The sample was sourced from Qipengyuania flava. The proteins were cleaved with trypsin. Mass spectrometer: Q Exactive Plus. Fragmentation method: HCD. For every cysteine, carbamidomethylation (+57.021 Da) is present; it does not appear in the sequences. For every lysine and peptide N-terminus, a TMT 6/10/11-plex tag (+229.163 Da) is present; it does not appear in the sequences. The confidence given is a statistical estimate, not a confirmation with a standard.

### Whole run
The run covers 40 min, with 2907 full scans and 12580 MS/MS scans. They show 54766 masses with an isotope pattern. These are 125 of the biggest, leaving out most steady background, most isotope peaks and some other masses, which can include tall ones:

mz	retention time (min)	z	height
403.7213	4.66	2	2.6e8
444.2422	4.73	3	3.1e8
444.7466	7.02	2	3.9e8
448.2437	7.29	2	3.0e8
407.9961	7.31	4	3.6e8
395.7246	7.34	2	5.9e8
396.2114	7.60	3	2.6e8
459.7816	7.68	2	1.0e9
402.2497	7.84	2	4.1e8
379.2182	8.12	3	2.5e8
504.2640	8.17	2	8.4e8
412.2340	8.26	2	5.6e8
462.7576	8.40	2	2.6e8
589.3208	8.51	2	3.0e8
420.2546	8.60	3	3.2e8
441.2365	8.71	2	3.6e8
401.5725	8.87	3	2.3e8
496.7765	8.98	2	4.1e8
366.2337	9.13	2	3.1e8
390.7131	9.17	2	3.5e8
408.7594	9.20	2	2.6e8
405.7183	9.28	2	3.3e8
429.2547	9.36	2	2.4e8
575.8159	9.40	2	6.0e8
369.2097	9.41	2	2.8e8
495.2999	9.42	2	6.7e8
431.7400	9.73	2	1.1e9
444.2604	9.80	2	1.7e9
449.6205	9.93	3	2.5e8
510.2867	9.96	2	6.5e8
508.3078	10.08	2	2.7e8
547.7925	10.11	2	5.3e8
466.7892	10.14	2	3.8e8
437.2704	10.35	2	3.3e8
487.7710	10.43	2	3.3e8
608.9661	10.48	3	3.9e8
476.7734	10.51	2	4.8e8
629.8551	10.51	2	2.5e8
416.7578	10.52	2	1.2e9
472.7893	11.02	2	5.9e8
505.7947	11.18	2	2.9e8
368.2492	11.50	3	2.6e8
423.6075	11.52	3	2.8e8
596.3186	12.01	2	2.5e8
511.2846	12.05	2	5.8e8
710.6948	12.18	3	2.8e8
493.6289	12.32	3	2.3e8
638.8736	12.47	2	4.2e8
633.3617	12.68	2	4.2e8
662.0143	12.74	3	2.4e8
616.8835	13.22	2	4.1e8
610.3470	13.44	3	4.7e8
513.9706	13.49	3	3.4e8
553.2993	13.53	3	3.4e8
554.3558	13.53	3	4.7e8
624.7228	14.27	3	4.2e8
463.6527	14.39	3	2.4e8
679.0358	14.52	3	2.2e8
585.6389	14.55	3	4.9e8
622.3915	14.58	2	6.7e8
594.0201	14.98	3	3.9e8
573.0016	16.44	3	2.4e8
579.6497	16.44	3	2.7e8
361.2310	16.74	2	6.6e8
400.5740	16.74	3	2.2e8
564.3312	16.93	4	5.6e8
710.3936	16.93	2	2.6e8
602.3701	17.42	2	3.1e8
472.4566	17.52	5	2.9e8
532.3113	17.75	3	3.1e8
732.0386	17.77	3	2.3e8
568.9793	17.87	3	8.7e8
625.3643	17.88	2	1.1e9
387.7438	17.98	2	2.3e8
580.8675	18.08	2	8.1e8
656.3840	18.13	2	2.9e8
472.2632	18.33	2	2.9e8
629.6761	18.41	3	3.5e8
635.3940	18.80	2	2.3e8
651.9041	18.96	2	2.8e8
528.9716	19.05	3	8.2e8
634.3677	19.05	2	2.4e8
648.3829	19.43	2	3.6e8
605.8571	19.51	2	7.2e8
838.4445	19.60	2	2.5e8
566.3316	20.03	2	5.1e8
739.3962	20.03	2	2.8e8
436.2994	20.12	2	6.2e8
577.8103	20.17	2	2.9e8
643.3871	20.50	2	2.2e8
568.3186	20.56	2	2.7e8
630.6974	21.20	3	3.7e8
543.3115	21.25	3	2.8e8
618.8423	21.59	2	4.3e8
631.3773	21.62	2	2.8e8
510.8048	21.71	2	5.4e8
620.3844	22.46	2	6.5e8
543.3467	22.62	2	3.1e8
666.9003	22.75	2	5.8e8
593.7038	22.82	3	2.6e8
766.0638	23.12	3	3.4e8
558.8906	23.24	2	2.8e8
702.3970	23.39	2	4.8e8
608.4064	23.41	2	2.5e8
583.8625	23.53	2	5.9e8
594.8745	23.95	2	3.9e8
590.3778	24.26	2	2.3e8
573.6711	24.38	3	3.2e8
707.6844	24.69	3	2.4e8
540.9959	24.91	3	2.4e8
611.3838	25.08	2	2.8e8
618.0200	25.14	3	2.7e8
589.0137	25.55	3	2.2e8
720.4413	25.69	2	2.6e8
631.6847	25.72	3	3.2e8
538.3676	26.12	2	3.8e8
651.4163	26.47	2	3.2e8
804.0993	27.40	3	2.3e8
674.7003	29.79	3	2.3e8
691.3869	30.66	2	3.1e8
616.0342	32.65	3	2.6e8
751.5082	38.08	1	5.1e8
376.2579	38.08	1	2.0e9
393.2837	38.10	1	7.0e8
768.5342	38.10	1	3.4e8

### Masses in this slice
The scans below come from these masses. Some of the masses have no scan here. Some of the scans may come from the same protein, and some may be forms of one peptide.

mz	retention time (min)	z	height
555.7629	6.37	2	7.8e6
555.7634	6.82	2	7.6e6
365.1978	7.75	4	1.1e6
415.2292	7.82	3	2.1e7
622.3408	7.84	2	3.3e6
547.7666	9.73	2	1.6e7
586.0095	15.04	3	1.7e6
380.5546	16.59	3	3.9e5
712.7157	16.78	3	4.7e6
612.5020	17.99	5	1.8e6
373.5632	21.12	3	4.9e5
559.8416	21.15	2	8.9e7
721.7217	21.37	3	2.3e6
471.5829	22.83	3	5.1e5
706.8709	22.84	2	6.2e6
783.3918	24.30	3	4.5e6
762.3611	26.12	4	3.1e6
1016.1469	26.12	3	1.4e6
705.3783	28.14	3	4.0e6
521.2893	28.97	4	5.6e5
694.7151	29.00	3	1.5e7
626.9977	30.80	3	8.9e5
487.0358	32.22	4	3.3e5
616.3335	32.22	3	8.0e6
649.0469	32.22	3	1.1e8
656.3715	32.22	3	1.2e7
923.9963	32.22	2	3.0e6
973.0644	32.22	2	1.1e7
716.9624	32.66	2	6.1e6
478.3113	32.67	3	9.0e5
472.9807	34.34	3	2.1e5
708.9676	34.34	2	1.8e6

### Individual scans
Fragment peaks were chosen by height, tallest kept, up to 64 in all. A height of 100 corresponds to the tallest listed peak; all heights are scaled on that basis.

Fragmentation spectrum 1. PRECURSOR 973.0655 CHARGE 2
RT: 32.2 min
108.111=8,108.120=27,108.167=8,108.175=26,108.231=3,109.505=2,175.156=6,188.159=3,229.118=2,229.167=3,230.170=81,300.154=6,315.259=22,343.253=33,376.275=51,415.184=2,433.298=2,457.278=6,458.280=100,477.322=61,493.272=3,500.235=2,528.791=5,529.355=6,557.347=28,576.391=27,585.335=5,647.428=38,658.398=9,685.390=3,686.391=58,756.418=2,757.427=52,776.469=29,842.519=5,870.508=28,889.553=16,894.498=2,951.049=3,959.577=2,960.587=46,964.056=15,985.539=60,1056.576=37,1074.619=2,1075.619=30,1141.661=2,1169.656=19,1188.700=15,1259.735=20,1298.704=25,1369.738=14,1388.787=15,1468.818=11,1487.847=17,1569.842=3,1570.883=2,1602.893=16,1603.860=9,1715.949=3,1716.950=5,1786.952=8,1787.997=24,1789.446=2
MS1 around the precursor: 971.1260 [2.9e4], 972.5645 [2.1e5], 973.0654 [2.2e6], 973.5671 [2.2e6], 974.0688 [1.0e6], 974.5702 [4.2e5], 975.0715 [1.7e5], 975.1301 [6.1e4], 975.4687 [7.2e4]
Possible sequences:
1. IDVEAIDAIEAVTK (prob. 99%)
From: Adenylosuccinate lyase (D0Y83_12290, A0A5P6ND64, Qipengyuania flava)
Fragment matches: 458.280 is b2 | 230.170 is tag ion | 477.322 is y2 | 985.539 is b7 | 686.391 is b4 | 757.427 is b5 | 376.275 is y1 | 960.587 is y7 | 647.428 is y4 | 1056.576 is b8 | 343.253 is b1 | 1075.619 is y8 | 776.469 is y5 | 557.347 is b3 | 870.508 is b6 | 576.391 is y3 | 1298.704 is b10 | 315.259 is a1 | 1259.735 is y10 | 1169.656 is b9 | 1487.847 is y12 | 889.553 is y6 | 1188.700 is y9 | 1388.787 is y11 | 964.056 is precursor-H2O++ | 1369.738 is b11 | 1468.818 is b12 | 658.398 is a4 | 300.154 is VEA internal | 529.355 is a3 | 842.519 is a6 | 1569.842 is b13 | 415.184 is DVEA internal | 229.118 is VE internal | 1141.661 is a9

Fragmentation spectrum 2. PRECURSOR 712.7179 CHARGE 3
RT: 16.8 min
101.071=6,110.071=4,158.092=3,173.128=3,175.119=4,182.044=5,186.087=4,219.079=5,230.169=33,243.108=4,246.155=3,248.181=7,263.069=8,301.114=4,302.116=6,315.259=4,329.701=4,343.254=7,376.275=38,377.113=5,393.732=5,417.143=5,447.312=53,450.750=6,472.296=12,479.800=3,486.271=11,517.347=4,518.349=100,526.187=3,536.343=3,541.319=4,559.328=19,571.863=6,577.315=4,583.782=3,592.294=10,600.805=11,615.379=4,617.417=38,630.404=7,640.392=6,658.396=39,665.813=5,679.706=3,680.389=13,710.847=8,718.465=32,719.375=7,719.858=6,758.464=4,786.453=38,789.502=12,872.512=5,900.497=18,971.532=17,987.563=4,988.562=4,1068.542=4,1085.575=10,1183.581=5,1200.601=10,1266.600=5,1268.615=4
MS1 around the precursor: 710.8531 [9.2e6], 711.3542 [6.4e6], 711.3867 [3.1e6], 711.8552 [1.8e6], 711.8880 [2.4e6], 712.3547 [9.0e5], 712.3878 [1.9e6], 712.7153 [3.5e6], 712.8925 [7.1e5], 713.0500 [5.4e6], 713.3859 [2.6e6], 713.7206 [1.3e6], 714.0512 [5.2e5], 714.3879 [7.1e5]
Possible sequences:
1. LESVQNANDM[Oxidation]ATVAAK (prob. 99%)
From: Pyridine nucleotide-disulfide oxidoreductase (EKJ_04720, A0A3T1CF78, Qipengyuania flava)
Fragment matches: 518.349 is y3 | 447.312 is y2 | 658.396 is b4 | 376.275 is y1 | 617.417 is y4 | 786.453 is b5 | 230.169 is tag ion | 718.465 is y5 | 559.328 is b3 | 900.497 is b6 | 971.532 is b7 | 789.502 is y6 | 472.296 is b2 | 1085.575 is b8 | 1200.601 is b9 | 263.069 is DM[Oxidation] internal | 343.254 is b1 | 630.404 is a4 | 101.071 is Imm-Q | 219.079 is M[Oxidation]A internal | 377.113 is NDM[Oxidation] internal | 1183.581 is b9-NH3 | 988.562 is y8-CH4SO 13C | 758.464 is a5 | 243.108 is QN internal | 186.087 is NA internal | 1068.542 is b8-NH3 | 987.563 is y8-CH4SO | 301.114 is AND internal | 315.259 is a1 | 541.319 is b3-H2O | 158.092 is NA-CO internal

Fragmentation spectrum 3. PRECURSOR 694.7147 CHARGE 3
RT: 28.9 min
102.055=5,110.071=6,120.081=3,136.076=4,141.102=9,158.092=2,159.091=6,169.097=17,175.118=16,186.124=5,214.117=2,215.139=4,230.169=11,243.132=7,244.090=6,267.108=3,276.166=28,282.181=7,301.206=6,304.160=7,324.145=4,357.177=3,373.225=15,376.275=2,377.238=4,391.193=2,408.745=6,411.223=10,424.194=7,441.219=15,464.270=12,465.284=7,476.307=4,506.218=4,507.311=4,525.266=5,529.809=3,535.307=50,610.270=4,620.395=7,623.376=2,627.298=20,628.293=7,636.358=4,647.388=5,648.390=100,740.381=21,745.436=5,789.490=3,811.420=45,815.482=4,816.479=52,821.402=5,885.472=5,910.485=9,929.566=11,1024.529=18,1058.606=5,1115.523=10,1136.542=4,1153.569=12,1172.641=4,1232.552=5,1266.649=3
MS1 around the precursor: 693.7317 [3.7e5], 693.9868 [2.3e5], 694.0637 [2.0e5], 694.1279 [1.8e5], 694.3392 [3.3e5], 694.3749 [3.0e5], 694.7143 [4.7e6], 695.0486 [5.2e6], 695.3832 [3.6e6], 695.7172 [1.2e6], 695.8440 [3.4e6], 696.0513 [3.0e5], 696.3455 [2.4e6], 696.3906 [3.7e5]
Possible sequences:
1. AYALPALENVALWHER (prob. 99%)
From: Adenylosuccinate lyase (D0Y83_12290, A0A5P6ND64, Qipengyuania flava)
Fragment matches: 648.390 is b4 | 816.479 is b6 | 535.307 is b3 | 811.420 is y6 | 740.381 is y5 | 627.298 is y4 | 1024.529 is y8 | 169.097 is PA internal | 175.118 is y1 | 441.219 is y3 | 1153.569 is y9 | 464.270 is b2 | 230.169 is tag ion | 929.566 is b7 | 411.223 is PALE internal | 910.485 is y7 | 141.102 is PA-CO internal | 304.160 is y2 | 243.132 is LE internal | 620.395 is a4 | 282.181 is ALP internal | 424.194 is y3-NH3 | 301.206 is b1 | 110.071 is Imm-H | 159.091 is Imm-W | 244.090 is EN internal | 102.055 is Imm-E | 745.436 is b5 | 525.266 is PALEN internal | 1058.606 is b8 | 186.124 is NV-CO internal | 507.311 is a3 | 1136.542 is y9-NH3 | 610.270 is y4-NH3 | 1172.641 is b9 | 136.076 is Imm-Y | 215.139 is LE-CO internal | 324.145 is WH internal | 357.177 is LEN internal | 1266.649 is y10 | 267.108 is HE internal | 158.092 is y1-NH3 | 214.117 is NV internal

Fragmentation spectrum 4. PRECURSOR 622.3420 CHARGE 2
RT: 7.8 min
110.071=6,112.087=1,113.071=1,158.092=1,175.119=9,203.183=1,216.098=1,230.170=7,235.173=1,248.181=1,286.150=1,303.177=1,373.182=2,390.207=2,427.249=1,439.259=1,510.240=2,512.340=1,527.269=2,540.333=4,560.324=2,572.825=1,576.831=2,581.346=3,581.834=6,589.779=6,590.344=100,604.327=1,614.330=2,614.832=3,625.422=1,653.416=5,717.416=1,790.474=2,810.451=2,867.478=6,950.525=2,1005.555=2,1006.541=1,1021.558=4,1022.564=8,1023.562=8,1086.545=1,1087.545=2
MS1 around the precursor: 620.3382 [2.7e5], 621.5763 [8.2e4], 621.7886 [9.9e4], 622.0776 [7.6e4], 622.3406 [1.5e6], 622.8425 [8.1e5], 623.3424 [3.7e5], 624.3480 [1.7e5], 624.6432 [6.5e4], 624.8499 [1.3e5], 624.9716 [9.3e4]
Possible sequences:
1. M[Oxidation]GGLIHSQR (prob. 99%)
From: Adenylosuccinate lyase (D0Y83_12290, A0A5P6ND64, Qipengyuania flava)
Fragment matches: 590.344 is precursor-CH4SO++ | 175.119 is y1 | 230.170 is tag ion | 110.071 is Imm-H | 867.478 is y8 | 653.416 is b5-CH4SO | 540.333 is b4-CH4SO | 790.474 is b6-CH4SO | 390.207 is y3 | 527.269 is y4 | 510.240 is y4-NH3 | 373.182 is y3-NH3 | 810.451 is y7 | 303.177 is y2 | 604.327 is b4 | 717.416 is b5 | 158.092 is y1-NH3 | 112.087 is Imm-R-NH3 | 286.150 is y2-NH3 | 427.249 is b3-CH4SO

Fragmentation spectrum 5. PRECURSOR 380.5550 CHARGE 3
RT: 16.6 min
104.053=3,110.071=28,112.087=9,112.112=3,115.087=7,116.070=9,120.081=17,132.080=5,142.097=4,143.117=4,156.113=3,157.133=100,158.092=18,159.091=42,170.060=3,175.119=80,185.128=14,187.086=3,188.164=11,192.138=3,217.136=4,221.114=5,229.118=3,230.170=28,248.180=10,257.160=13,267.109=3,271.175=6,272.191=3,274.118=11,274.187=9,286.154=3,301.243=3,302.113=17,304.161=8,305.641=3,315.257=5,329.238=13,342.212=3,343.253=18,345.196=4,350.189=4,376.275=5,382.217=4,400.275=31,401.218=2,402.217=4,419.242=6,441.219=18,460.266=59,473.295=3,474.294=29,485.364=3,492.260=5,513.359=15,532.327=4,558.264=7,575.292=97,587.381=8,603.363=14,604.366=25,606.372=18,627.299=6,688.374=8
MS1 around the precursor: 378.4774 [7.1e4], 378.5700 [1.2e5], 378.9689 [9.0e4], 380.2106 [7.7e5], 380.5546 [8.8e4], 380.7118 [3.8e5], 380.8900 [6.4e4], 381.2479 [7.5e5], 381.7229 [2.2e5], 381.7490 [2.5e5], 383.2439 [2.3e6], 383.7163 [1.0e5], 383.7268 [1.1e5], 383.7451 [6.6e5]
Relative to scan 3, this peptide measures about 942.48 Da lighter. The peaks in common include scan 3's y1, y2, y3 and y4.
Possible sequences:
1. VALWHER (prob. 98%)
From: Adenylosuccinate lyase (D0Y83_12290, A0A5P6ND64, Qipengyuania flava)
Fragment matches: 175.119 is y1 | 159.091 is Imm-W | 400.275 is b2 | 230.170 is tag ion | 110.071 is Imm-H | 158.092 is y1-NH3 | 441.219 is y3 | 513.359 is b3 | 329.238 is b1 | 112.087 is Imm-R-NH3 | 304.161 is y2 | 627.299 is y4 | 221.114 is y3++ | 301.243 is a1 | 485.364 is a3 | 286.154 is y2-H2O | 305.641 is y4-NH3++

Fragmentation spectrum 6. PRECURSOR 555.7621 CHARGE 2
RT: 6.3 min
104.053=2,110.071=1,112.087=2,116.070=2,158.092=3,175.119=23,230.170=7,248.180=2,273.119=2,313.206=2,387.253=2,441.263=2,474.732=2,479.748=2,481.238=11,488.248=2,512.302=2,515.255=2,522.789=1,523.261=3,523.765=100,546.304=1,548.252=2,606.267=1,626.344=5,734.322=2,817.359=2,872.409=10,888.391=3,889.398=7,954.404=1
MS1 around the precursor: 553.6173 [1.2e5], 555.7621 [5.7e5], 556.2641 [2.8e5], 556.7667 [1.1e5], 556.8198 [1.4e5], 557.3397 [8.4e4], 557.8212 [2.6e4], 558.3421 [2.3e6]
Possible sequences:
1. M[Oxidation]QANMDR (prob. 98%)
From: Adenylosuccinate lyase (D0Y83_12290, A0A5P6ND64, Qipengyuania flava)
Fragment matches: 523.765 is precursor-CH4SO++ | 175.119 is y1 | 872.409 is b6-CH4SO | 230.170 is tag ion | 626.344 is b4-CH4SO | 158.092 is y1-NH3 | 734.322 is y6 | 512.302 is b3-CH4SO | 104.053 is Imm-M | 273.119 is y2-NH3 | 441.263 is b2-CH4SO | 112.087 is Imm-R-NH3 | 606.267 is y5

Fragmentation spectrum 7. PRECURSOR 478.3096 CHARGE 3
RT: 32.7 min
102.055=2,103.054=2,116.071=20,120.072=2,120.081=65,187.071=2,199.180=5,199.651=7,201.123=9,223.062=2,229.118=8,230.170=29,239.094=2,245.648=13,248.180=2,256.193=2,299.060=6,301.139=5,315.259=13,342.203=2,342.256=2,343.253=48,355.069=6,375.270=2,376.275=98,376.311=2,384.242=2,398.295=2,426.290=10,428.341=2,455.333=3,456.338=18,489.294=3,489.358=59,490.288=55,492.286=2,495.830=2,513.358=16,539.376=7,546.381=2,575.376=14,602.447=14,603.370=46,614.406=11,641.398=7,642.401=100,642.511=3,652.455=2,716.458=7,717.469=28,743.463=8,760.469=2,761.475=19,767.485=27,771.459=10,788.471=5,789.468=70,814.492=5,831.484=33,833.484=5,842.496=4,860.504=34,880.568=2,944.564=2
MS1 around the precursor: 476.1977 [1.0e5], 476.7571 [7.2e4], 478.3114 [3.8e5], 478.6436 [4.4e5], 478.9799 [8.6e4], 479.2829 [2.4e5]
Possible sequences:
1. LM[Oxidation]LLDLLK (prob. 99%)
From: Adenylosuccinate lyase (D0Y83_12290, A0A5P6ND64, Qipengyuania flava)
Fragment matches: 376.275 is y1 | 489.358 is y2 | 490.288 is b2 | 343.253 is b1 | 603.370 is b3 | 831.484 is b5 | 230.170 is tag ion | 717.469 is y4 | 767.485 is b5-CH4SO | 602.447 is y3 | 575.376 is a3 | 315.259 is a1 | 426.290 is b2-CH4SO | 201.123 is LD-CO internal | 229.118 is LD internal | 716.458 is b4 | 539.376 is b3-CH4SO | 880.568 is b6-CH4SO | 944.564 is b6 | 342.203 is LLD internal | 652.455 is b4-CH4SO

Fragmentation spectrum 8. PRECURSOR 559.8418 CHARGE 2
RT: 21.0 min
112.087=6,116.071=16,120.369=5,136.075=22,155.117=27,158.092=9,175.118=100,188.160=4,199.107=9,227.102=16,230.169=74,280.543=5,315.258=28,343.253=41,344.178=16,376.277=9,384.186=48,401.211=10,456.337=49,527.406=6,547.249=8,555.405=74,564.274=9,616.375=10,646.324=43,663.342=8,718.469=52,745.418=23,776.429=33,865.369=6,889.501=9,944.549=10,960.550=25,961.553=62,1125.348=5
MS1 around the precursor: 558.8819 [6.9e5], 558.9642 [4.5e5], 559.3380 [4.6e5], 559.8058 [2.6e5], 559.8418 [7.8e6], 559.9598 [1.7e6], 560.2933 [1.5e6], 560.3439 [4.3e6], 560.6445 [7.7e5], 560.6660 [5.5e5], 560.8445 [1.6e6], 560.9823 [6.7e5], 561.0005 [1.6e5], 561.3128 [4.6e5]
Possible sequences:
1. LLVYPER (prob. 99%)
From: Adenylosuccinate lyase (D0Y83_12290, A0A5P6ND64, Qipengyuania flava)
Fragment matches: 175.118 is y1 | 555.405 is b3 | 230.169 is tag ion | 718.469 is b4 | 456.337 is b2 | 384.186 is y3-NH3 | 646.324 is y5-NH3 | 343.253 is b1 | 776.429 is y6 | 315.258 is a1 | 136.075 is Imm-Y | 227.102 is PE internal | 401.211 is y3 | 158.092 is y1-NH3 | 564.274 is y4 | 199.107 is PE-CO internal | 663.342 is y5 | 547.249 is y4-NH3 | 112.087 is Imm-R-NH3 | 527.406 is a3

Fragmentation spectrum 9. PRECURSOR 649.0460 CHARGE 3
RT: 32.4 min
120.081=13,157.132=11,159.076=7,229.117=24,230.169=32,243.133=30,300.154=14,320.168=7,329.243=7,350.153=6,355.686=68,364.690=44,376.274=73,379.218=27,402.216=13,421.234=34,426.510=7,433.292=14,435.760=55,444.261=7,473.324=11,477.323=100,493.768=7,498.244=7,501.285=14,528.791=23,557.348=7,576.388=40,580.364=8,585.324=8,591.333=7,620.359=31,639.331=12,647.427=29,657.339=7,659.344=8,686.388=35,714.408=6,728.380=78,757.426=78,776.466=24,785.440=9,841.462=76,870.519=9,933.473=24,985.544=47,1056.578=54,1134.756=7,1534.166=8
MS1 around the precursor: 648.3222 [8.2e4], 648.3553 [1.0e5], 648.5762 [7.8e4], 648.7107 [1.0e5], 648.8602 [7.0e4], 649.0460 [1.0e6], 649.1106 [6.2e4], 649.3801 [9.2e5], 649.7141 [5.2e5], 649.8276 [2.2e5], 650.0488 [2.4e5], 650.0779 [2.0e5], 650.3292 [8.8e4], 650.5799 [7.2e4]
The same neutral mass as scan 1, in a different charge state and at about the same time. The peaks in common include scan 1's b6, b7, b8, y1, y2, y3, y4 and y5.
Possible sequences:
1. IDVEAIDAIEAVTK (prob. 99%)
From: Adenylosuccinate lyase (D0Y83_12290, A0A5P6ND64, Qipengyuania flava)
Fragment matches: 477.323 is y2 | 757.426 is b5 | 376.274 is y1 | 1056.578 is b8 | 985.544 is b7 | 576.388 is y3 | 686.388 is b4 | 230.169 is tag ion | 647.427 is y4 | 776.466 is y5 | 300.154 is VEA internal | 870.519 is b6 | 557.348 is b3

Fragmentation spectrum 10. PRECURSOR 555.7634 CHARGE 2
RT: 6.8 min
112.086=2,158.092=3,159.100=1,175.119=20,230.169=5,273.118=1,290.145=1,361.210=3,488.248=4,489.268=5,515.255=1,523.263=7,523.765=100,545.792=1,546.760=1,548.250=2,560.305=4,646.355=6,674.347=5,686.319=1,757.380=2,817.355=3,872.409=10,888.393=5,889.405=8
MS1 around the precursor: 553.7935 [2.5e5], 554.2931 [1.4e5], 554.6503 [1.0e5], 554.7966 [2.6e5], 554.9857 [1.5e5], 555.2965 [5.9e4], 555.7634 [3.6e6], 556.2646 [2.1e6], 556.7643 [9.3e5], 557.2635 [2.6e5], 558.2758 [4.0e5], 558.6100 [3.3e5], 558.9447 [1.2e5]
Possible sequences:
1. MQANM[Oxidation]DR (prob. 99%)
From: Adenylosuccinate lyase (D0Y83_12290, A0A5P6ND64, Qipengyuania flava)
Fragment matches: 523.765 is precursor-CH4SO++ | 175.119 is y1 | 872.409 is b6-CH4SO | 646.355 is a4 | 674.347 is b4 | 230.169 is tag ion | 489.268 is b2 | 560.305 is b3 | 361.210 is b1 | 158.092 is y1-NH3 | 112.086 is Imm-R-NH3 | 757.380 is b5-CH4SO | 290.145 is y2 | 686.319 is y6-CH4SO | 273.118 is y2-NH3 | 546.760 is precursor-H2O++

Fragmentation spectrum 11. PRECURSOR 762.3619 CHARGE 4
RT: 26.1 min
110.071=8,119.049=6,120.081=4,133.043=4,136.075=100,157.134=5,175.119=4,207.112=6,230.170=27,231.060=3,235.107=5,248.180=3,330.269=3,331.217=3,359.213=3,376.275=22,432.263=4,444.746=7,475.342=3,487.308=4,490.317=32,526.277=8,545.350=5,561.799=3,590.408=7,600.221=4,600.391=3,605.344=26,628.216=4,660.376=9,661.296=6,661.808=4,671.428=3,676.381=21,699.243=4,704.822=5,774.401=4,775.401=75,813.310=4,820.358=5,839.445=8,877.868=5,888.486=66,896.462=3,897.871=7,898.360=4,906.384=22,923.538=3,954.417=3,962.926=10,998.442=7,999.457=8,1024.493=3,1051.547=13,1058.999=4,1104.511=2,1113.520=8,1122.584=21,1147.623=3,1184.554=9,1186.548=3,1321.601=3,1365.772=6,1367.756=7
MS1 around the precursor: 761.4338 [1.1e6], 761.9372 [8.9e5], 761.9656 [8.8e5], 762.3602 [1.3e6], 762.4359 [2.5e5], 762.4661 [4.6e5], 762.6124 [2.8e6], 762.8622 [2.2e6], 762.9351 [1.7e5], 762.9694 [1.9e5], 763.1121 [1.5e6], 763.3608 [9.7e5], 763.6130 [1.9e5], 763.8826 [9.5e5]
Possible sequences:
1. TTLDDIYAIGDCASHANCYADNK (prob. 99%)
From: Pyridine nucleotide-disulfide oxidoreductase (EKJ_04720, A0A3T1CF78, Qipengyuania flava)
Fragment matches: 136.075 is Imm-Y | 775.401 is b5 | 888.486 is b6 | 490.317 is y2 | 230.170 is tag ion | 605.344 is y3 | 906.384 is y14++ | 376.275 is y1 | 1122.584 is b8 | 676.381 is y4 | 1051.547 is b7 | 962.926 is y15++ | 1184.554 is y8 | 660.376 is b4 | 1113.520 is y7 | 839.445 is y5 | 110.071 is Imm-H | 897.871 is y14-NH3++ | 998.442 is y16++ | 207.112 is YA-CO internal | 704.822 is y10++ | 877.868 is y13++ | 235.107 is YA internal | 545.350 is b3 | 820.358 is y12++ | 133.043 is Imm-C(cam) | 432.263 is b2 | 231.060 is DD internal | 331.217 is b1 | 1321.601 is y9 | 954.417 is y15-NH3++

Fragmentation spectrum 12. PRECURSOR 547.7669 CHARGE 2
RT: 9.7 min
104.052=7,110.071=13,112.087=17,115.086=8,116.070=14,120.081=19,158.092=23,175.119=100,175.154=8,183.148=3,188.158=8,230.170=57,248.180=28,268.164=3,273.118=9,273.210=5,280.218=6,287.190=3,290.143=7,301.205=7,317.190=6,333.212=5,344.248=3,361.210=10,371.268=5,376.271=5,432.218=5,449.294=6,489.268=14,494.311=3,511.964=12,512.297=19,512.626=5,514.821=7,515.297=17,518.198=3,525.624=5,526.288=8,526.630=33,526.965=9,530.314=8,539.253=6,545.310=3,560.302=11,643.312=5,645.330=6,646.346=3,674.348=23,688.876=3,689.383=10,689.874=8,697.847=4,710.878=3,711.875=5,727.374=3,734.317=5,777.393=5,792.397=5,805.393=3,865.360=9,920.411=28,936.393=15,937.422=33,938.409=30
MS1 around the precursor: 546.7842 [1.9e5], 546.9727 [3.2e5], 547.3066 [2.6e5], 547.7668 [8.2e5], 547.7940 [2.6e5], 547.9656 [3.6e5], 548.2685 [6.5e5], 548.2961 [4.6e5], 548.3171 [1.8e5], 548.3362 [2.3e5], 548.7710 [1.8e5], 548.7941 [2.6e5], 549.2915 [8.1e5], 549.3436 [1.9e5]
Relative to scan 10, the neutral mass is about 15.99 Da lighter. The peaks in common include scan 10's b1, b2, b3, b4, y1 and y2.
Possible sequences:
1. MQANMDR (prob. 99%)
From: Adenylosuccinate lyase (D0Y83_12290, A0A5P6ND64, Qipengyuania flava)
Fragment matches: 175.119 is y1 | 230.170 is tag ion | 920.411 is b6 | 674.348 is b4 | 158.092 is y1-NH3 | 112.087 is Imm-R-NH3 | 489.268 is b2 | 560.302 is b3 | 361.210 is b1 | 273.118 is y2-NH3 | 104.052 is Imm-M | 290.143 is y2 | 539.253 is precursor-NH3++ | 734.317 is y6 | 333.212 is a1 | 777.393 is a5 | 518.198 is y4-NH3 | 805.393 is b5

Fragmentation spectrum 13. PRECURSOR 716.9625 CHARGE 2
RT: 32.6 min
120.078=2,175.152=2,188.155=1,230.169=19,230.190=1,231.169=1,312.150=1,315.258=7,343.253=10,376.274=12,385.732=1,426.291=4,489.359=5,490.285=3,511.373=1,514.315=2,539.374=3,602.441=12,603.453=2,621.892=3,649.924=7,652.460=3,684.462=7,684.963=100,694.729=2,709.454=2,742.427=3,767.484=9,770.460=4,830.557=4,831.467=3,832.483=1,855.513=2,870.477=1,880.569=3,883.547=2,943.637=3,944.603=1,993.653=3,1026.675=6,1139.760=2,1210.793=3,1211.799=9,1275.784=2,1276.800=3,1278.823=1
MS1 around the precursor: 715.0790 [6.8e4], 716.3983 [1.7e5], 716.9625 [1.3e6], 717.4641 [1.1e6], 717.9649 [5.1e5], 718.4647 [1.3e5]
Same neutral mass as scan 7, at another charge and at about the same time. The peaks in common include scan 7's b1, b2, y1, y2 and y3.
Possible sequences:
1. LM[Oxidation]LLDLLK (prob. 99%)
From: Adenylosuccinate lyase (D0Y83_12290, A0A5P6ND64, Qipengyuania flava)
Fragment matches: 684.963 is precursor-CH4SO++ | 230.169 is tag ion | 602.441 is y3 | 376.274 is y1 | 343.253 is b1 | 767.484 is b5-CH4SO | 315.258 is a1 | 1026.675 is y7-CH4SO | 489.359 is y2 | 426.291 is b2-CH4SO | 830.557 is y5 | 539.374 is b3-CH4SO | 993.653 is b7-CH4SO | 490.285 is b2 | 652.460 is b4-CH4SO | 880.569 is b6-CH4SO | 943.637 is y6

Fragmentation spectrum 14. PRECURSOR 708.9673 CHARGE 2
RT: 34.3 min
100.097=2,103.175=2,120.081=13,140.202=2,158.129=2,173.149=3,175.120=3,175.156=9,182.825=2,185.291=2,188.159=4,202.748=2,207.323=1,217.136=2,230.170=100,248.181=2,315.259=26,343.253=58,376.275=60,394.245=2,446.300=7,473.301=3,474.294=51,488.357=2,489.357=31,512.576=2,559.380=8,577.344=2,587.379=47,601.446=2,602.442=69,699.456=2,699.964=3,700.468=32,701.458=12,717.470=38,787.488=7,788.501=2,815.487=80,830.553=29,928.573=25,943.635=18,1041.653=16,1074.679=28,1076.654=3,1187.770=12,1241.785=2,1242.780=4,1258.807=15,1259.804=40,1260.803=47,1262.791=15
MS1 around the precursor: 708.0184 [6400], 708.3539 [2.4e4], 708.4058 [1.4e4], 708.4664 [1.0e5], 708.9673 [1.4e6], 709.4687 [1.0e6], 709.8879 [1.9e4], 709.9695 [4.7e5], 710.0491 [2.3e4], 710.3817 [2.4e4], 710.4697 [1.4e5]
Against scan 7, the neutral mass is about 15.99 Da lighter. Recurring here: scan 7's b1, y1, y2, y3 and y4. Shifted by that mass: that scan's b2 to 474.294, b3 to 587.379, b4 to 700.468, b5 to 815.487, b6 to 928.573.
Possible sequences:
1. LMLLDLLK (prob. 99%)
From: Adenylosuccinate lyase (D0Y83_12290, A0A5P6ND64, Qipengyuania flava)
Fragment matches: 230.170 is tag ion | 815.487 is b5 | 602.442 is y3 | 376.275 is y1 | 343.253 is b1 | 474.294 is b2 | 587.379 is b3 | 717.470 is y4 | 700.468 is b4 | 489.357 is y2 | 830.553 is y5 | 1074.679 is y7 | 315.259 is a1 | 928.573 is b6 | 943.635 is y6 | 1041.653 is b7 | 559.380 is a3 | 446.300 is a2 | 787.488 is a5 | 699.964 is precursor-H2O++ | 699.456 is y4-H2O

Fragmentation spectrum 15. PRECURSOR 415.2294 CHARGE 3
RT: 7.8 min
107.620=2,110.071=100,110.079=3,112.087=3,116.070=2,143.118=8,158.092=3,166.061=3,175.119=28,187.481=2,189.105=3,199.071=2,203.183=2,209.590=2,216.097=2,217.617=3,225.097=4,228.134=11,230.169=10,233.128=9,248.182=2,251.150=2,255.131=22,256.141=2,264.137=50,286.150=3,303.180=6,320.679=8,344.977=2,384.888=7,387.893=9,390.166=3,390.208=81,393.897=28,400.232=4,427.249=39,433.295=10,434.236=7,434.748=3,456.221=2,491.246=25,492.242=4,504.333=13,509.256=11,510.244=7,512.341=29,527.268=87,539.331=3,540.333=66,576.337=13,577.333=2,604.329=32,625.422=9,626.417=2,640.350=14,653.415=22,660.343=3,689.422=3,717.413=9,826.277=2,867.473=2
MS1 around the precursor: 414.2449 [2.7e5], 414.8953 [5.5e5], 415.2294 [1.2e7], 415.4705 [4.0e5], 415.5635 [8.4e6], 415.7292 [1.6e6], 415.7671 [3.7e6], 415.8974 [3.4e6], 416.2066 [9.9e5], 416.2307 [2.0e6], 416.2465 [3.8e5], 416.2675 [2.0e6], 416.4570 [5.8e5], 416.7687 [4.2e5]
Same neutral mass as scan 4, in a different charge state and at about the same time. Shared peaks include scan 4's b4, b5, y1, y2, y3, y4 and y8.
Possible sequences:
1. M[Oxidation]GGLIHSQR (prob. 99%)
From: Adenylosuccinate lyase (D0Y83_12290, A0A5P6ND64, Qipengyuania flava)
Fragment matches: 110.071 is Imm-H | 527.268 is y4 | 390.208 is y3 | 540.333 is b4-CH4SO | 264.137 is y4++ | 427.249 is b3-CH4SO | 604.329 is b4 | 393.897 is precursor-CH4SO+++ | 175.119 is y1 | 491.246 is b3 | 255.131 is y4-H2O++ | 653.415 is b5-CH4SO | 640.350 is y5 | 576.337 is a4 | 509.256 is y4-H2O | 228.134 is GGL internal | 230.169 is tag ion | 717.413 is b5 | 320.679 is y5++ | 510.244 is y4-NH3 | 434.236 is y8++ | 303.180 is y2 | 225.097 is HS internal | 112.087 is Imm-R-NH3 | 286.150 is y2-NH3 | 689.422 is a5 | 158.092 is y1-NH3 | 216.097 is SQ internal | 251.150 is IH internal | 867.473 is y8

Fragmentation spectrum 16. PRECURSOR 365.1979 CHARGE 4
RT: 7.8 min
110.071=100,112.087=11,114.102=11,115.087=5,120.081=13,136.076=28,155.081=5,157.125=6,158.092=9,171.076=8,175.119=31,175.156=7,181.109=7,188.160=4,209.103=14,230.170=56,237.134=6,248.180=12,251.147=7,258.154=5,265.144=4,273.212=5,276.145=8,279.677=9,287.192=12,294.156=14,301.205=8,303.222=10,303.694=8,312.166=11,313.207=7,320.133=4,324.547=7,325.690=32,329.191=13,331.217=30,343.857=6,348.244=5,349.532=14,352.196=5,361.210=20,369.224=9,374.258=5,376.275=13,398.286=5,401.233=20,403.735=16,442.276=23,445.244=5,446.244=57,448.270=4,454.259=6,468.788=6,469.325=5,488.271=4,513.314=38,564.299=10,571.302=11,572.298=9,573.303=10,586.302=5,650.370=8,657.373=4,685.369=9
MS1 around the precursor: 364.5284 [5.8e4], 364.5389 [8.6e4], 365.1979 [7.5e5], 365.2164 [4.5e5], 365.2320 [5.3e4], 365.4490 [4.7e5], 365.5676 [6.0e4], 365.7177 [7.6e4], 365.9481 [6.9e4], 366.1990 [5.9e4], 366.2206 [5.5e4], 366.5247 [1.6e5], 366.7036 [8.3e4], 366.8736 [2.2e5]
Possible sequences: unknown

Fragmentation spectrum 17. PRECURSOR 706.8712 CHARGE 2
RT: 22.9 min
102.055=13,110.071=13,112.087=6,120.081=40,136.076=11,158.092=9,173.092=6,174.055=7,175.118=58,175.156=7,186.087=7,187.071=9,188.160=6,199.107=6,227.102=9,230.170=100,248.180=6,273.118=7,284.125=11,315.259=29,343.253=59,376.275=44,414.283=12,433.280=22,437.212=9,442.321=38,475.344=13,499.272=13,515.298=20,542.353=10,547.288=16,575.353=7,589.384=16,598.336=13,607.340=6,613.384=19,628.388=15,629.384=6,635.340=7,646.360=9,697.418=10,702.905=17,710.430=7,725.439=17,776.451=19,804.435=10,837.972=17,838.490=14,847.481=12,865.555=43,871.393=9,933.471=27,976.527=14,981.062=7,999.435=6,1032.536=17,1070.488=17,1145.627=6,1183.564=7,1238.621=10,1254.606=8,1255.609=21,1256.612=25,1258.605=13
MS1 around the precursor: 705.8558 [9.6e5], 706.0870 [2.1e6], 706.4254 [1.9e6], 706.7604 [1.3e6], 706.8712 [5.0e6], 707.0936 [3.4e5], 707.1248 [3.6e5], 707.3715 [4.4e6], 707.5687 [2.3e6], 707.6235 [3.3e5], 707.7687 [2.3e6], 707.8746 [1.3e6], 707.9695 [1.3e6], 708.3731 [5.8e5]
Possible sequences:
1. LAQAYAEFDR (prob. 99%)
From: Adenylosuccinate lyase (D0Y83_12290, A0A5P6ND64, Qipengyuania flava)
Fragment matches: 230.170 is tag ion | 343.253 is b1 | 175.118 is y1 | 120.081 is Imm-F | 315.259 is a1 | 613.384 is b4 | 776.451 is b5 | 1070.488 is y9 | 976.527 is b7 | 102.055 is Imm-E | 847.481 is b6 | 136.076 is Imm-Y | 1238.621 is b9 | 542.353 is b3 | 437.212 is y3 | 871.393 is y7 | 158.092 is y1-NH3 | 273.118 is y2-NH3 | 112.087 is Imm-R-NH3

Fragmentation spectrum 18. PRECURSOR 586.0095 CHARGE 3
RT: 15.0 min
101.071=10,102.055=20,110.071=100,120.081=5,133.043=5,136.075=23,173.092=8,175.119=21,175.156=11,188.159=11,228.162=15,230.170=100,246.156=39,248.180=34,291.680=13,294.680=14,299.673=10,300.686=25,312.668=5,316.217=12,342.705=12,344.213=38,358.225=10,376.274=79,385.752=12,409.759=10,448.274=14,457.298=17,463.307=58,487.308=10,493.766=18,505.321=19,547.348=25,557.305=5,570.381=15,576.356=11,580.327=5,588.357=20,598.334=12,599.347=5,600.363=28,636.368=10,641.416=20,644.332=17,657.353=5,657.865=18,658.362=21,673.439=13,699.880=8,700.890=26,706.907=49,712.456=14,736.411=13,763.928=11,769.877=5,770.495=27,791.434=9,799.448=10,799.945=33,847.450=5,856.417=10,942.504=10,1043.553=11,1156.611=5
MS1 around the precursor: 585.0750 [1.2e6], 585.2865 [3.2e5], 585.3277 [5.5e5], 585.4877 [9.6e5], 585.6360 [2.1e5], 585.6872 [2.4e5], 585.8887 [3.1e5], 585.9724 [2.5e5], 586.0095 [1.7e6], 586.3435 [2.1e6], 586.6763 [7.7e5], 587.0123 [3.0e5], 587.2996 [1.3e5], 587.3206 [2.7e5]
Possible sequences:
1. NPPYERPPLSK (prob. 80%)
2. other (prob. 20%)
From: Pyridine nucleotide-disulfide oxidoreductase (EKJ_04720, A0A3T1CF78, Qipengyuania flava), if the peptide is right
Fragment matches: 230.170 is tag ion | 376.274 is y1 | 463.307 is y2 | 706.907 is y10++ | 344.213 is b1 | 770.495 is y5 | 136.075 is Imm-Y | 102.055 is Imm-E | 493.766 is b6++ | 673.439 is y4 | 385.752 is y5++ | 316.217 is a1

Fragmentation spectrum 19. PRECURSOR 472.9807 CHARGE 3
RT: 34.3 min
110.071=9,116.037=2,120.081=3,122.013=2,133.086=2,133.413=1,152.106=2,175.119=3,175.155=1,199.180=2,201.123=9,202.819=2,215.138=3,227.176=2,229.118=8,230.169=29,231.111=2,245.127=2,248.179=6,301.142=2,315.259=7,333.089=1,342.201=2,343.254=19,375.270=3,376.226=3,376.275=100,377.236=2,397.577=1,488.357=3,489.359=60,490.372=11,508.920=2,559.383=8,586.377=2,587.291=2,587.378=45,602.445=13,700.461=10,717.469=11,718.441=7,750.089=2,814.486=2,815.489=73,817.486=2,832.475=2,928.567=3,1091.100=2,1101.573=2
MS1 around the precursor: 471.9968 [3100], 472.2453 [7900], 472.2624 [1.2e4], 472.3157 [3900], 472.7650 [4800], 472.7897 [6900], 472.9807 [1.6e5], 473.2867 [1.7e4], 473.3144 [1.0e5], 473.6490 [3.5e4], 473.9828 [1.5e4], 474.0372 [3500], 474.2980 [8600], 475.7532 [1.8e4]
The same neutral mass as scan 14, at another charge and at about the same time. Shared peaks include scan 14's b3, b4, b5, b6, y1, y2, y3 and y4.
Possible sequences:
1. LMLLDLLK (prob. 99%)
From: Adenylosuccinate lyase (D0Y83_12290, A0A5P6ND64, Qipengyuania flava)
Fragment matches: 376.275 is y1 | 815.489 is b5 | 489.359 is y2 | 587.378 is b3 | 230.169 is tag ion | 343.254 is b1 | 602.445 is y3 | 717.469 is y4 | 700.461 is b4 | 201.123 is LD-CO internal | 229.118 is LD internal | 559.383 is a3 | 315.259 is a1 | 928.567 is b6 | 342.201 is LLD internal | 227.176 is LL internal | 199.180 is LL-CO internal

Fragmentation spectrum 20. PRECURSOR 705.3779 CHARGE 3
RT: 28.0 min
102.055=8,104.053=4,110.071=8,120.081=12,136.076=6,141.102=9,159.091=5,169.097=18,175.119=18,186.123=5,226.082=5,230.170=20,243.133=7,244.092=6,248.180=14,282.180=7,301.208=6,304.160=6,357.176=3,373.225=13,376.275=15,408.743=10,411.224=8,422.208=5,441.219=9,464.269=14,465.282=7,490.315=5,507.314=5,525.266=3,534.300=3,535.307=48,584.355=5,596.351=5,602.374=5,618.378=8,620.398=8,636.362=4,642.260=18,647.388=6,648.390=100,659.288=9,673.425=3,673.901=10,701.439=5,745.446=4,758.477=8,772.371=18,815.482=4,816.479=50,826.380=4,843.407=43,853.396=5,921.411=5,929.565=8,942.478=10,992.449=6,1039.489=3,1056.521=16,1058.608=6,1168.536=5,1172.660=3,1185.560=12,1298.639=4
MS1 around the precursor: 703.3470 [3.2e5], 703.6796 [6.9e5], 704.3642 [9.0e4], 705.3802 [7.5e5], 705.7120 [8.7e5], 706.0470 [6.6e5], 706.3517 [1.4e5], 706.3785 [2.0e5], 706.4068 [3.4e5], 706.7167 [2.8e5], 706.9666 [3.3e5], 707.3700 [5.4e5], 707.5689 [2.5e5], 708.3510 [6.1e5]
Compared with scan 3, this peptide measures about 31.99 Da heavier. The peaks in common include scan 3's b4, b5, b6, b7, b8, y1, y2 and y3. Shifted by that mass: scan 3's y4 to 659.288, y5 to 772.371, y6 to 843.407, y7 to 942.478, y8 to 1056.521.
Possible sequences:
1. AYALPALENVALW[Dioxidation]HER (prob. 90%)
From: Adenylosuccinate lyase (D0Y83_12290, A0A5P6ND64, Qipengyuania flava)
Fragment matches: 648.390 is b4 | 816.479 is b6 | 535.307 is b3 | 843.407 is y6 | 230.170 is tag ion | 175.119 is y1 | 169.097 is PA internal | 642.260 is y4-NH3 | 772.371 is y5 | 1056.521 is y8 | 464.269 is b2 | 1185.560 is y9 | 942.478 is y7 | 441.219 is y3 | 659.288 is y4 | 141.102 is PA-CO internal | 929.565 is b7 | 620.398 is a4 | 102.055 is Imm-E | 110.071 is Imm-H | 411.224 is PALE internal | 282.180 is ALP internal | 243.133 is LE internal | 1058.608 is b8 | 244.092 is EN internal | 136.076 is Imm-Y | 304.160 is y2 | 301.208 is b1 | 1168.536 is y9-NH3 | 422.208 is y6++ | 507.314 is a3 | 159.091 is Imm-W | 226.082 is EN-H2O internal | 1298.639 is y10 | 826.380 is y6-NH3 | 745.446 is b5 | 357.176 is LEN internal | 525.266 is PALEN internal | 1039.489 is y8-NH3

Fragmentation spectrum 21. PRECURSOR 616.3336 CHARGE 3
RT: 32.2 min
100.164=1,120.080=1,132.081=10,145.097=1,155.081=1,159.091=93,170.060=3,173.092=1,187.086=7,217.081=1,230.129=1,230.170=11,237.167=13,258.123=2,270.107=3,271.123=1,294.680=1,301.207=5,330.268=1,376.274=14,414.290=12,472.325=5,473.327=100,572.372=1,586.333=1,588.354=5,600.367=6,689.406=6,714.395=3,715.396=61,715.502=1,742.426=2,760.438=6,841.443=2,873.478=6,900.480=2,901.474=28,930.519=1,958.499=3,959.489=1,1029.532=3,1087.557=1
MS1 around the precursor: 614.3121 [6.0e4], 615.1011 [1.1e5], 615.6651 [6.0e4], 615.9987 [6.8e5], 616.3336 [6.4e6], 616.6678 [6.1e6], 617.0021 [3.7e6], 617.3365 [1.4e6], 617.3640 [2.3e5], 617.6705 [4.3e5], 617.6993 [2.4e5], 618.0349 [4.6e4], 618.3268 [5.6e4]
Possible sequences:
1. ALWDWWATDPK (prob. 99%)
From: Adenylosuccinate lyase (D0Y83_12290, A0A5P6ND64, Qipengyuania flava)
Fragment matches: 473.327 is y2 | 159.091 is Imm-W | 715.396 is b4 | 901.474 is b5 | 376.274 is y1 | 237.167 is y2++ | 414.290 is b2 | 230.170 is tag ion | 689.406 is y4 | 760.438 is y5 | 873.478 is a5 | 600.367 is b3 | 588.354 is y3 | 301.207 is b1 | 258.123 is WA internal | 742.426 is y5-H2O | 155.081 is AT-H2O internal | 230.129 is WA-CO internal | 572.372 is a3 | 294.680 is y3++ | 145.097 is AT-CO internal | 173.092 is AT internal | 217.081 is TD internal | 1087.557 is b6

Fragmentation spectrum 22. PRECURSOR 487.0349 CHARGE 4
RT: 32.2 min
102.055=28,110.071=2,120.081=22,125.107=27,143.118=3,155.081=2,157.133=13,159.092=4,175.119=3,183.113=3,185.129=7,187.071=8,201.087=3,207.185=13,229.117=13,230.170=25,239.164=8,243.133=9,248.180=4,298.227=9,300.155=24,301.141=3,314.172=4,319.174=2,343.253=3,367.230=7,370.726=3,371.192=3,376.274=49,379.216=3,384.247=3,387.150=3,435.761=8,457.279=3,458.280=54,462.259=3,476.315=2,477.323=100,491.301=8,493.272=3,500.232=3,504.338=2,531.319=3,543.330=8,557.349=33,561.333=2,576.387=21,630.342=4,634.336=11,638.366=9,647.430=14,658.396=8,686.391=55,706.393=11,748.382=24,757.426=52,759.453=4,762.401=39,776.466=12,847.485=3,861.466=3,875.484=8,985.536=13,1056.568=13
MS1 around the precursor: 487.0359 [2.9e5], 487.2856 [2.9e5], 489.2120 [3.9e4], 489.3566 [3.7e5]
The same neutral mass as scan 9, in a different charge state and at about the same time. The peaks in common include that scan's b5, b7, b8, y1, y2, y3, y4 and y5.
Possible sequences:
1. IDVEAIDAIEAVTK (prob. 99%)
From: Adenylosuccinate lyase (D0Y83_12290, A0A5P6ND64, Qipengyuania flava)
Fragment matches: 477.323 is y2 | 686.391 is b4 | 458.280 is b2 | 757.426 is b5 | 376.274 is y1 | 557.349 is b3 | 102.055 is Imm-E | 230.170 is tag ion | 300.155 is VEA internal | 576.387 is y3 | 647.430 is y4 | 157.133 is AI-CO internal | 985.536 is b7 | 229.117 is VE internal | 1056.568 is b8 | 776.466 is y5 | 243.133 is IE internal | 658.396 is a4 | 239.164 is y2++ | 187.071 is DA internal | 185.129 is AI internal | 314.172 is EAI internal | 343.253 is b1 | 371.192 is AIDA internal | 201.087 is EA internal

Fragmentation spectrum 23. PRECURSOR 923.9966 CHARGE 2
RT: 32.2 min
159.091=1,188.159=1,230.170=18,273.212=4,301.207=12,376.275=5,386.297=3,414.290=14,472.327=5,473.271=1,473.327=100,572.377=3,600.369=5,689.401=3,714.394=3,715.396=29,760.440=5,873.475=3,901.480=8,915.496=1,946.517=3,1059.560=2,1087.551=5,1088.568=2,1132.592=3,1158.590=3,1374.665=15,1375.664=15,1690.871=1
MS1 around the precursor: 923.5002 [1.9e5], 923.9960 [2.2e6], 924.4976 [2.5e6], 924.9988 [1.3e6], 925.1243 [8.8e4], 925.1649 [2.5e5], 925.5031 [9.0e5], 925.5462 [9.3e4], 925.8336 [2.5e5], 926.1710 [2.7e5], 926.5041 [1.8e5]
Same neutral mass as scan 21, in a different charge state and at about the same time. Recurring here: that scan's b3, b4, b5, b6, y1, y2, y4 and y5.
Possible sequences:
1. ALWDWWATDPK (prob. 99%)
From: Adenylosuccinate lyase (D0Y83_12290, A0A5P6ND64, Qipengyuania flava)
Fragment matches: 473.327 is y2 | 715.396 is b4 | 230.170 is tag ion | 1375.664 is b9 13C | 1374.665 is b9 | 414.290 is b2 | 301.207 is b1 | 901.480 is b5 | 376.275 is y1 | 1087.551 is b6 | 760.440 is y5 | 600.369 is b3 | 273.212 is a1 | 386.297 is a2 | 1158.590 is b7 | 946.517 is y6 | 873.475 is a5 | 572.377 is a3 | 1132.592 is y7 | 689.401 is y4 | 1059.560 is a6 | 159.091 is Imm-W

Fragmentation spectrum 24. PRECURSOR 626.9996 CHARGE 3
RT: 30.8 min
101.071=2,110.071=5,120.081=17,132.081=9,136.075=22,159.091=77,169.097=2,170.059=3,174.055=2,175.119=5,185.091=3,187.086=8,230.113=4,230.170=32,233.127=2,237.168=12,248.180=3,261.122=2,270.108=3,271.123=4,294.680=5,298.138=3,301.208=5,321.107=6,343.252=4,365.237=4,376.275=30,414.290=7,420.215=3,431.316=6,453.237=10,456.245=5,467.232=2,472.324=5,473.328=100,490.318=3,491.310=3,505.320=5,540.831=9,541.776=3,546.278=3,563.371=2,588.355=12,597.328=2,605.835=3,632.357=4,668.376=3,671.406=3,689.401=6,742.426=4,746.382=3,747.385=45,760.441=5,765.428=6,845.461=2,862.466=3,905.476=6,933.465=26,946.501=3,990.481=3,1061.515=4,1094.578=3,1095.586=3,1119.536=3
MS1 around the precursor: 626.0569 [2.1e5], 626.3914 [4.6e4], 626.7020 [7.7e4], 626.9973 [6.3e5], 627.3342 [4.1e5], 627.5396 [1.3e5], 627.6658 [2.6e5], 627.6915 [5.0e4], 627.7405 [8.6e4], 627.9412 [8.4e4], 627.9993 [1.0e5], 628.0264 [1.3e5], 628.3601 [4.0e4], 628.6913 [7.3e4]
Against scan 21, the neutral mass is about 32.00 Da heavier. Shared peaks include that scan's b2, y1, y2, y2++, y3, y3++, y4 and y5. Moved by the same mass: scan 21's b3 to 632.357, b4 to 747.385, b5 to 933.465, b6 to 1119.536.
Possible sequences:
1. ALW[Dioxidation]DWWATDPK (prob. 90%)
From: Adenylosuccinate lyase (D0Y83_12290, A0A5P6ND64, Qipengyuania flava)
Fragment matches: 473.328 is y2 | 159.091 is Imm-W | 747.385 is b4 | 230.170 is tag ion | 376.275 is y1 | 933.465 is b5 | 588.355 is y3 | 237.168 is y2++ | 414.290 is b2 | 689.401 is y4 | 760.441 is y5 | 301.208 is b1 | 294.680 is y3++ | 632.357 is b3 | 742.426 is y5-H2O | 1119.536 is b6

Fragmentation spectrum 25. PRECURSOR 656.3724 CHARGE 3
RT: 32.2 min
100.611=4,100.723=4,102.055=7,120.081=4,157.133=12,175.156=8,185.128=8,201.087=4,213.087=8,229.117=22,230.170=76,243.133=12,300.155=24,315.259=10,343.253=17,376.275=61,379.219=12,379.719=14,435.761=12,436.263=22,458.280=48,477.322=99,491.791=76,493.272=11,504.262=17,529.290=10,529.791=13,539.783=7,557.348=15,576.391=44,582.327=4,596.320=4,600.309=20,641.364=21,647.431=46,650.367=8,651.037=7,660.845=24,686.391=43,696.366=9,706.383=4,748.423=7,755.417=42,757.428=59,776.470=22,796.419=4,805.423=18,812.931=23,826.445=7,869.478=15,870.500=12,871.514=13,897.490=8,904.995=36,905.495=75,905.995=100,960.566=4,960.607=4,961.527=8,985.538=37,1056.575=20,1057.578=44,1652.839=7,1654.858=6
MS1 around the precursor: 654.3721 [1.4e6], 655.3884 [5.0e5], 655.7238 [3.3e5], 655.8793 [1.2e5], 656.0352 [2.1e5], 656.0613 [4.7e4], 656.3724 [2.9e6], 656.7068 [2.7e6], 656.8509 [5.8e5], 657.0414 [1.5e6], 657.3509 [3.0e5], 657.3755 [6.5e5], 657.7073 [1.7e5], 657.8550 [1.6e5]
Possible sequences: no peptide assigned

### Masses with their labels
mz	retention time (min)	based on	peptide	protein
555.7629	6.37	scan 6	M[Oxidation]QANMDR	Adenylosuccinate lyase (A0A5P6ND64)
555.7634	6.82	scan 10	MQANM[Oxidation]DR	Adenylosuccinate lyase (A0A5P6ND64)
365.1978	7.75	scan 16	unassigned	-
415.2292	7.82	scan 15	M[Oxidation]GGLIHSQR	Adenylosuccinate lyase (A0A5P6ND64)
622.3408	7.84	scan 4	M[Oxidation]GGLIHSQR	Adenylosuccinate lyase (A0A5P6ND64)
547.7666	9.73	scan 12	MQANMDR	Adenylosuccinate lyase (A0A5P6ND64)
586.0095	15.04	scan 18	NPPYERPPLSK (uncertain)	Pyridine nucleotide-disulfide oxidoreductase (A0A3T1CF78), if the peptide is right
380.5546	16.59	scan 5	VALWHER	Adenylosuccinate lyase (A0A5P6ND64)
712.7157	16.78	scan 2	LESVQNANDM[Oxidation]ATVAAK	Pyridine nucleotide-disulfide oxidoreductase (A0A3T1CF78)
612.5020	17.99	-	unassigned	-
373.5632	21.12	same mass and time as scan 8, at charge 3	LLVYPER	Adenylosuccinate lyase (A0A5P6ND64)
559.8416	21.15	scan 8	LLVYPER	Adenylosuccinate lyase (A0A5P6ND64)
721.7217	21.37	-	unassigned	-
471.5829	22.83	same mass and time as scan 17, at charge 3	LAQAYAEFDR	Adenylosuccinate lyase (A0A5P6ND64)
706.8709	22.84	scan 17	LAQAYAEFDR	Adenylosuccinate lyase (A0A5P6ND64)
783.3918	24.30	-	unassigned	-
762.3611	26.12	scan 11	TTLDDIYAIGDCASHANCYADNK	Pyridine nucleotide-disulfide oxidoreductase (A0A3T1CF78)
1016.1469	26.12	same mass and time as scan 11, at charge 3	TTLDDIYAIGDCASHANCYADNK	Pyridine nucleotide-disulfide oxidoreductase (A0A3T1CF78)
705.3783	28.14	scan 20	AYALPALENVALW[Dioxidation]HER	Adenylosuccinate lyase (A0A5P6ND64)
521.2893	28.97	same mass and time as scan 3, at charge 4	AYALPALENVALWHER	Adenylosuccinate lyase (A0A5P6ND64)
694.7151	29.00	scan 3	AYALPALENVALWHER	Adenylosuccinate lyase (A0A5P6ND64)
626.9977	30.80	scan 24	ALW[Dioxidation]DWWATDPK	Adenylosuccinate lyase (A0A5P6ND64)
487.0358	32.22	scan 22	IDVEAIDAIEAVTK	Adenylosuccinate lyase (A0A5P6ND64)
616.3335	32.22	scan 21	ALWDWWATDPK	Adenylosuccinate lyase (A0A5P6ND64)
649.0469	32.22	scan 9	IDVEAIDAIEAVTK	Adenylosuccinate lyase (A0A5P6ND64)
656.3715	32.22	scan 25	unassigned	-
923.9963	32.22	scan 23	ALWDWWATDPK	Adenylosuccinate lyase (A0A5P6ND64)
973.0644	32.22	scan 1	IDVEAIDAIEAVTK	Adenylosuccinate lyase (A0A5P6ND64)
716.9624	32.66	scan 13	LM[Oxidation]LLDLLK	Adenylosuccinate lyase (A0A5P6ND64)
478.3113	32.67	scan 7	LM[Oxidation]LLDLLK	Adenylosuccinate lyase (A0A5P6ND64)
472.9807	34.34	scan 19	LMLLDLLK	Adenylosuccinate lyase (A0A5P6ND64)
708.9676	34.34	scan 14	LMLLDLLK	Adenylosuccinate lyase (A0A5P6ND64)

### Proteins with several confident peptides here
- Scans 1, 3, 4, 5, 6, 7, 8, 9, 10, 12, 13, 14, 15, 17, 19, 20, 21, 22, 23 and 24: 9 peptides of Adenylosuccinate lyase (D0Y83_12290, A0A5P6ND64, Qipengyuania flava). These scans cover residues 47-71, 158-167, 290-305, 338-360 and 393-400 of its 436 residues.
- Scans 2 and 11: 2 peptides of Pyridine nucleotide-disulfide oxidoreductase (EKJ_04720, A0A3T1CF78, Qipengyuania flava). These scans cover residues 269-291 and 295-310 of its 408 residues. Scan 18 may belong here too.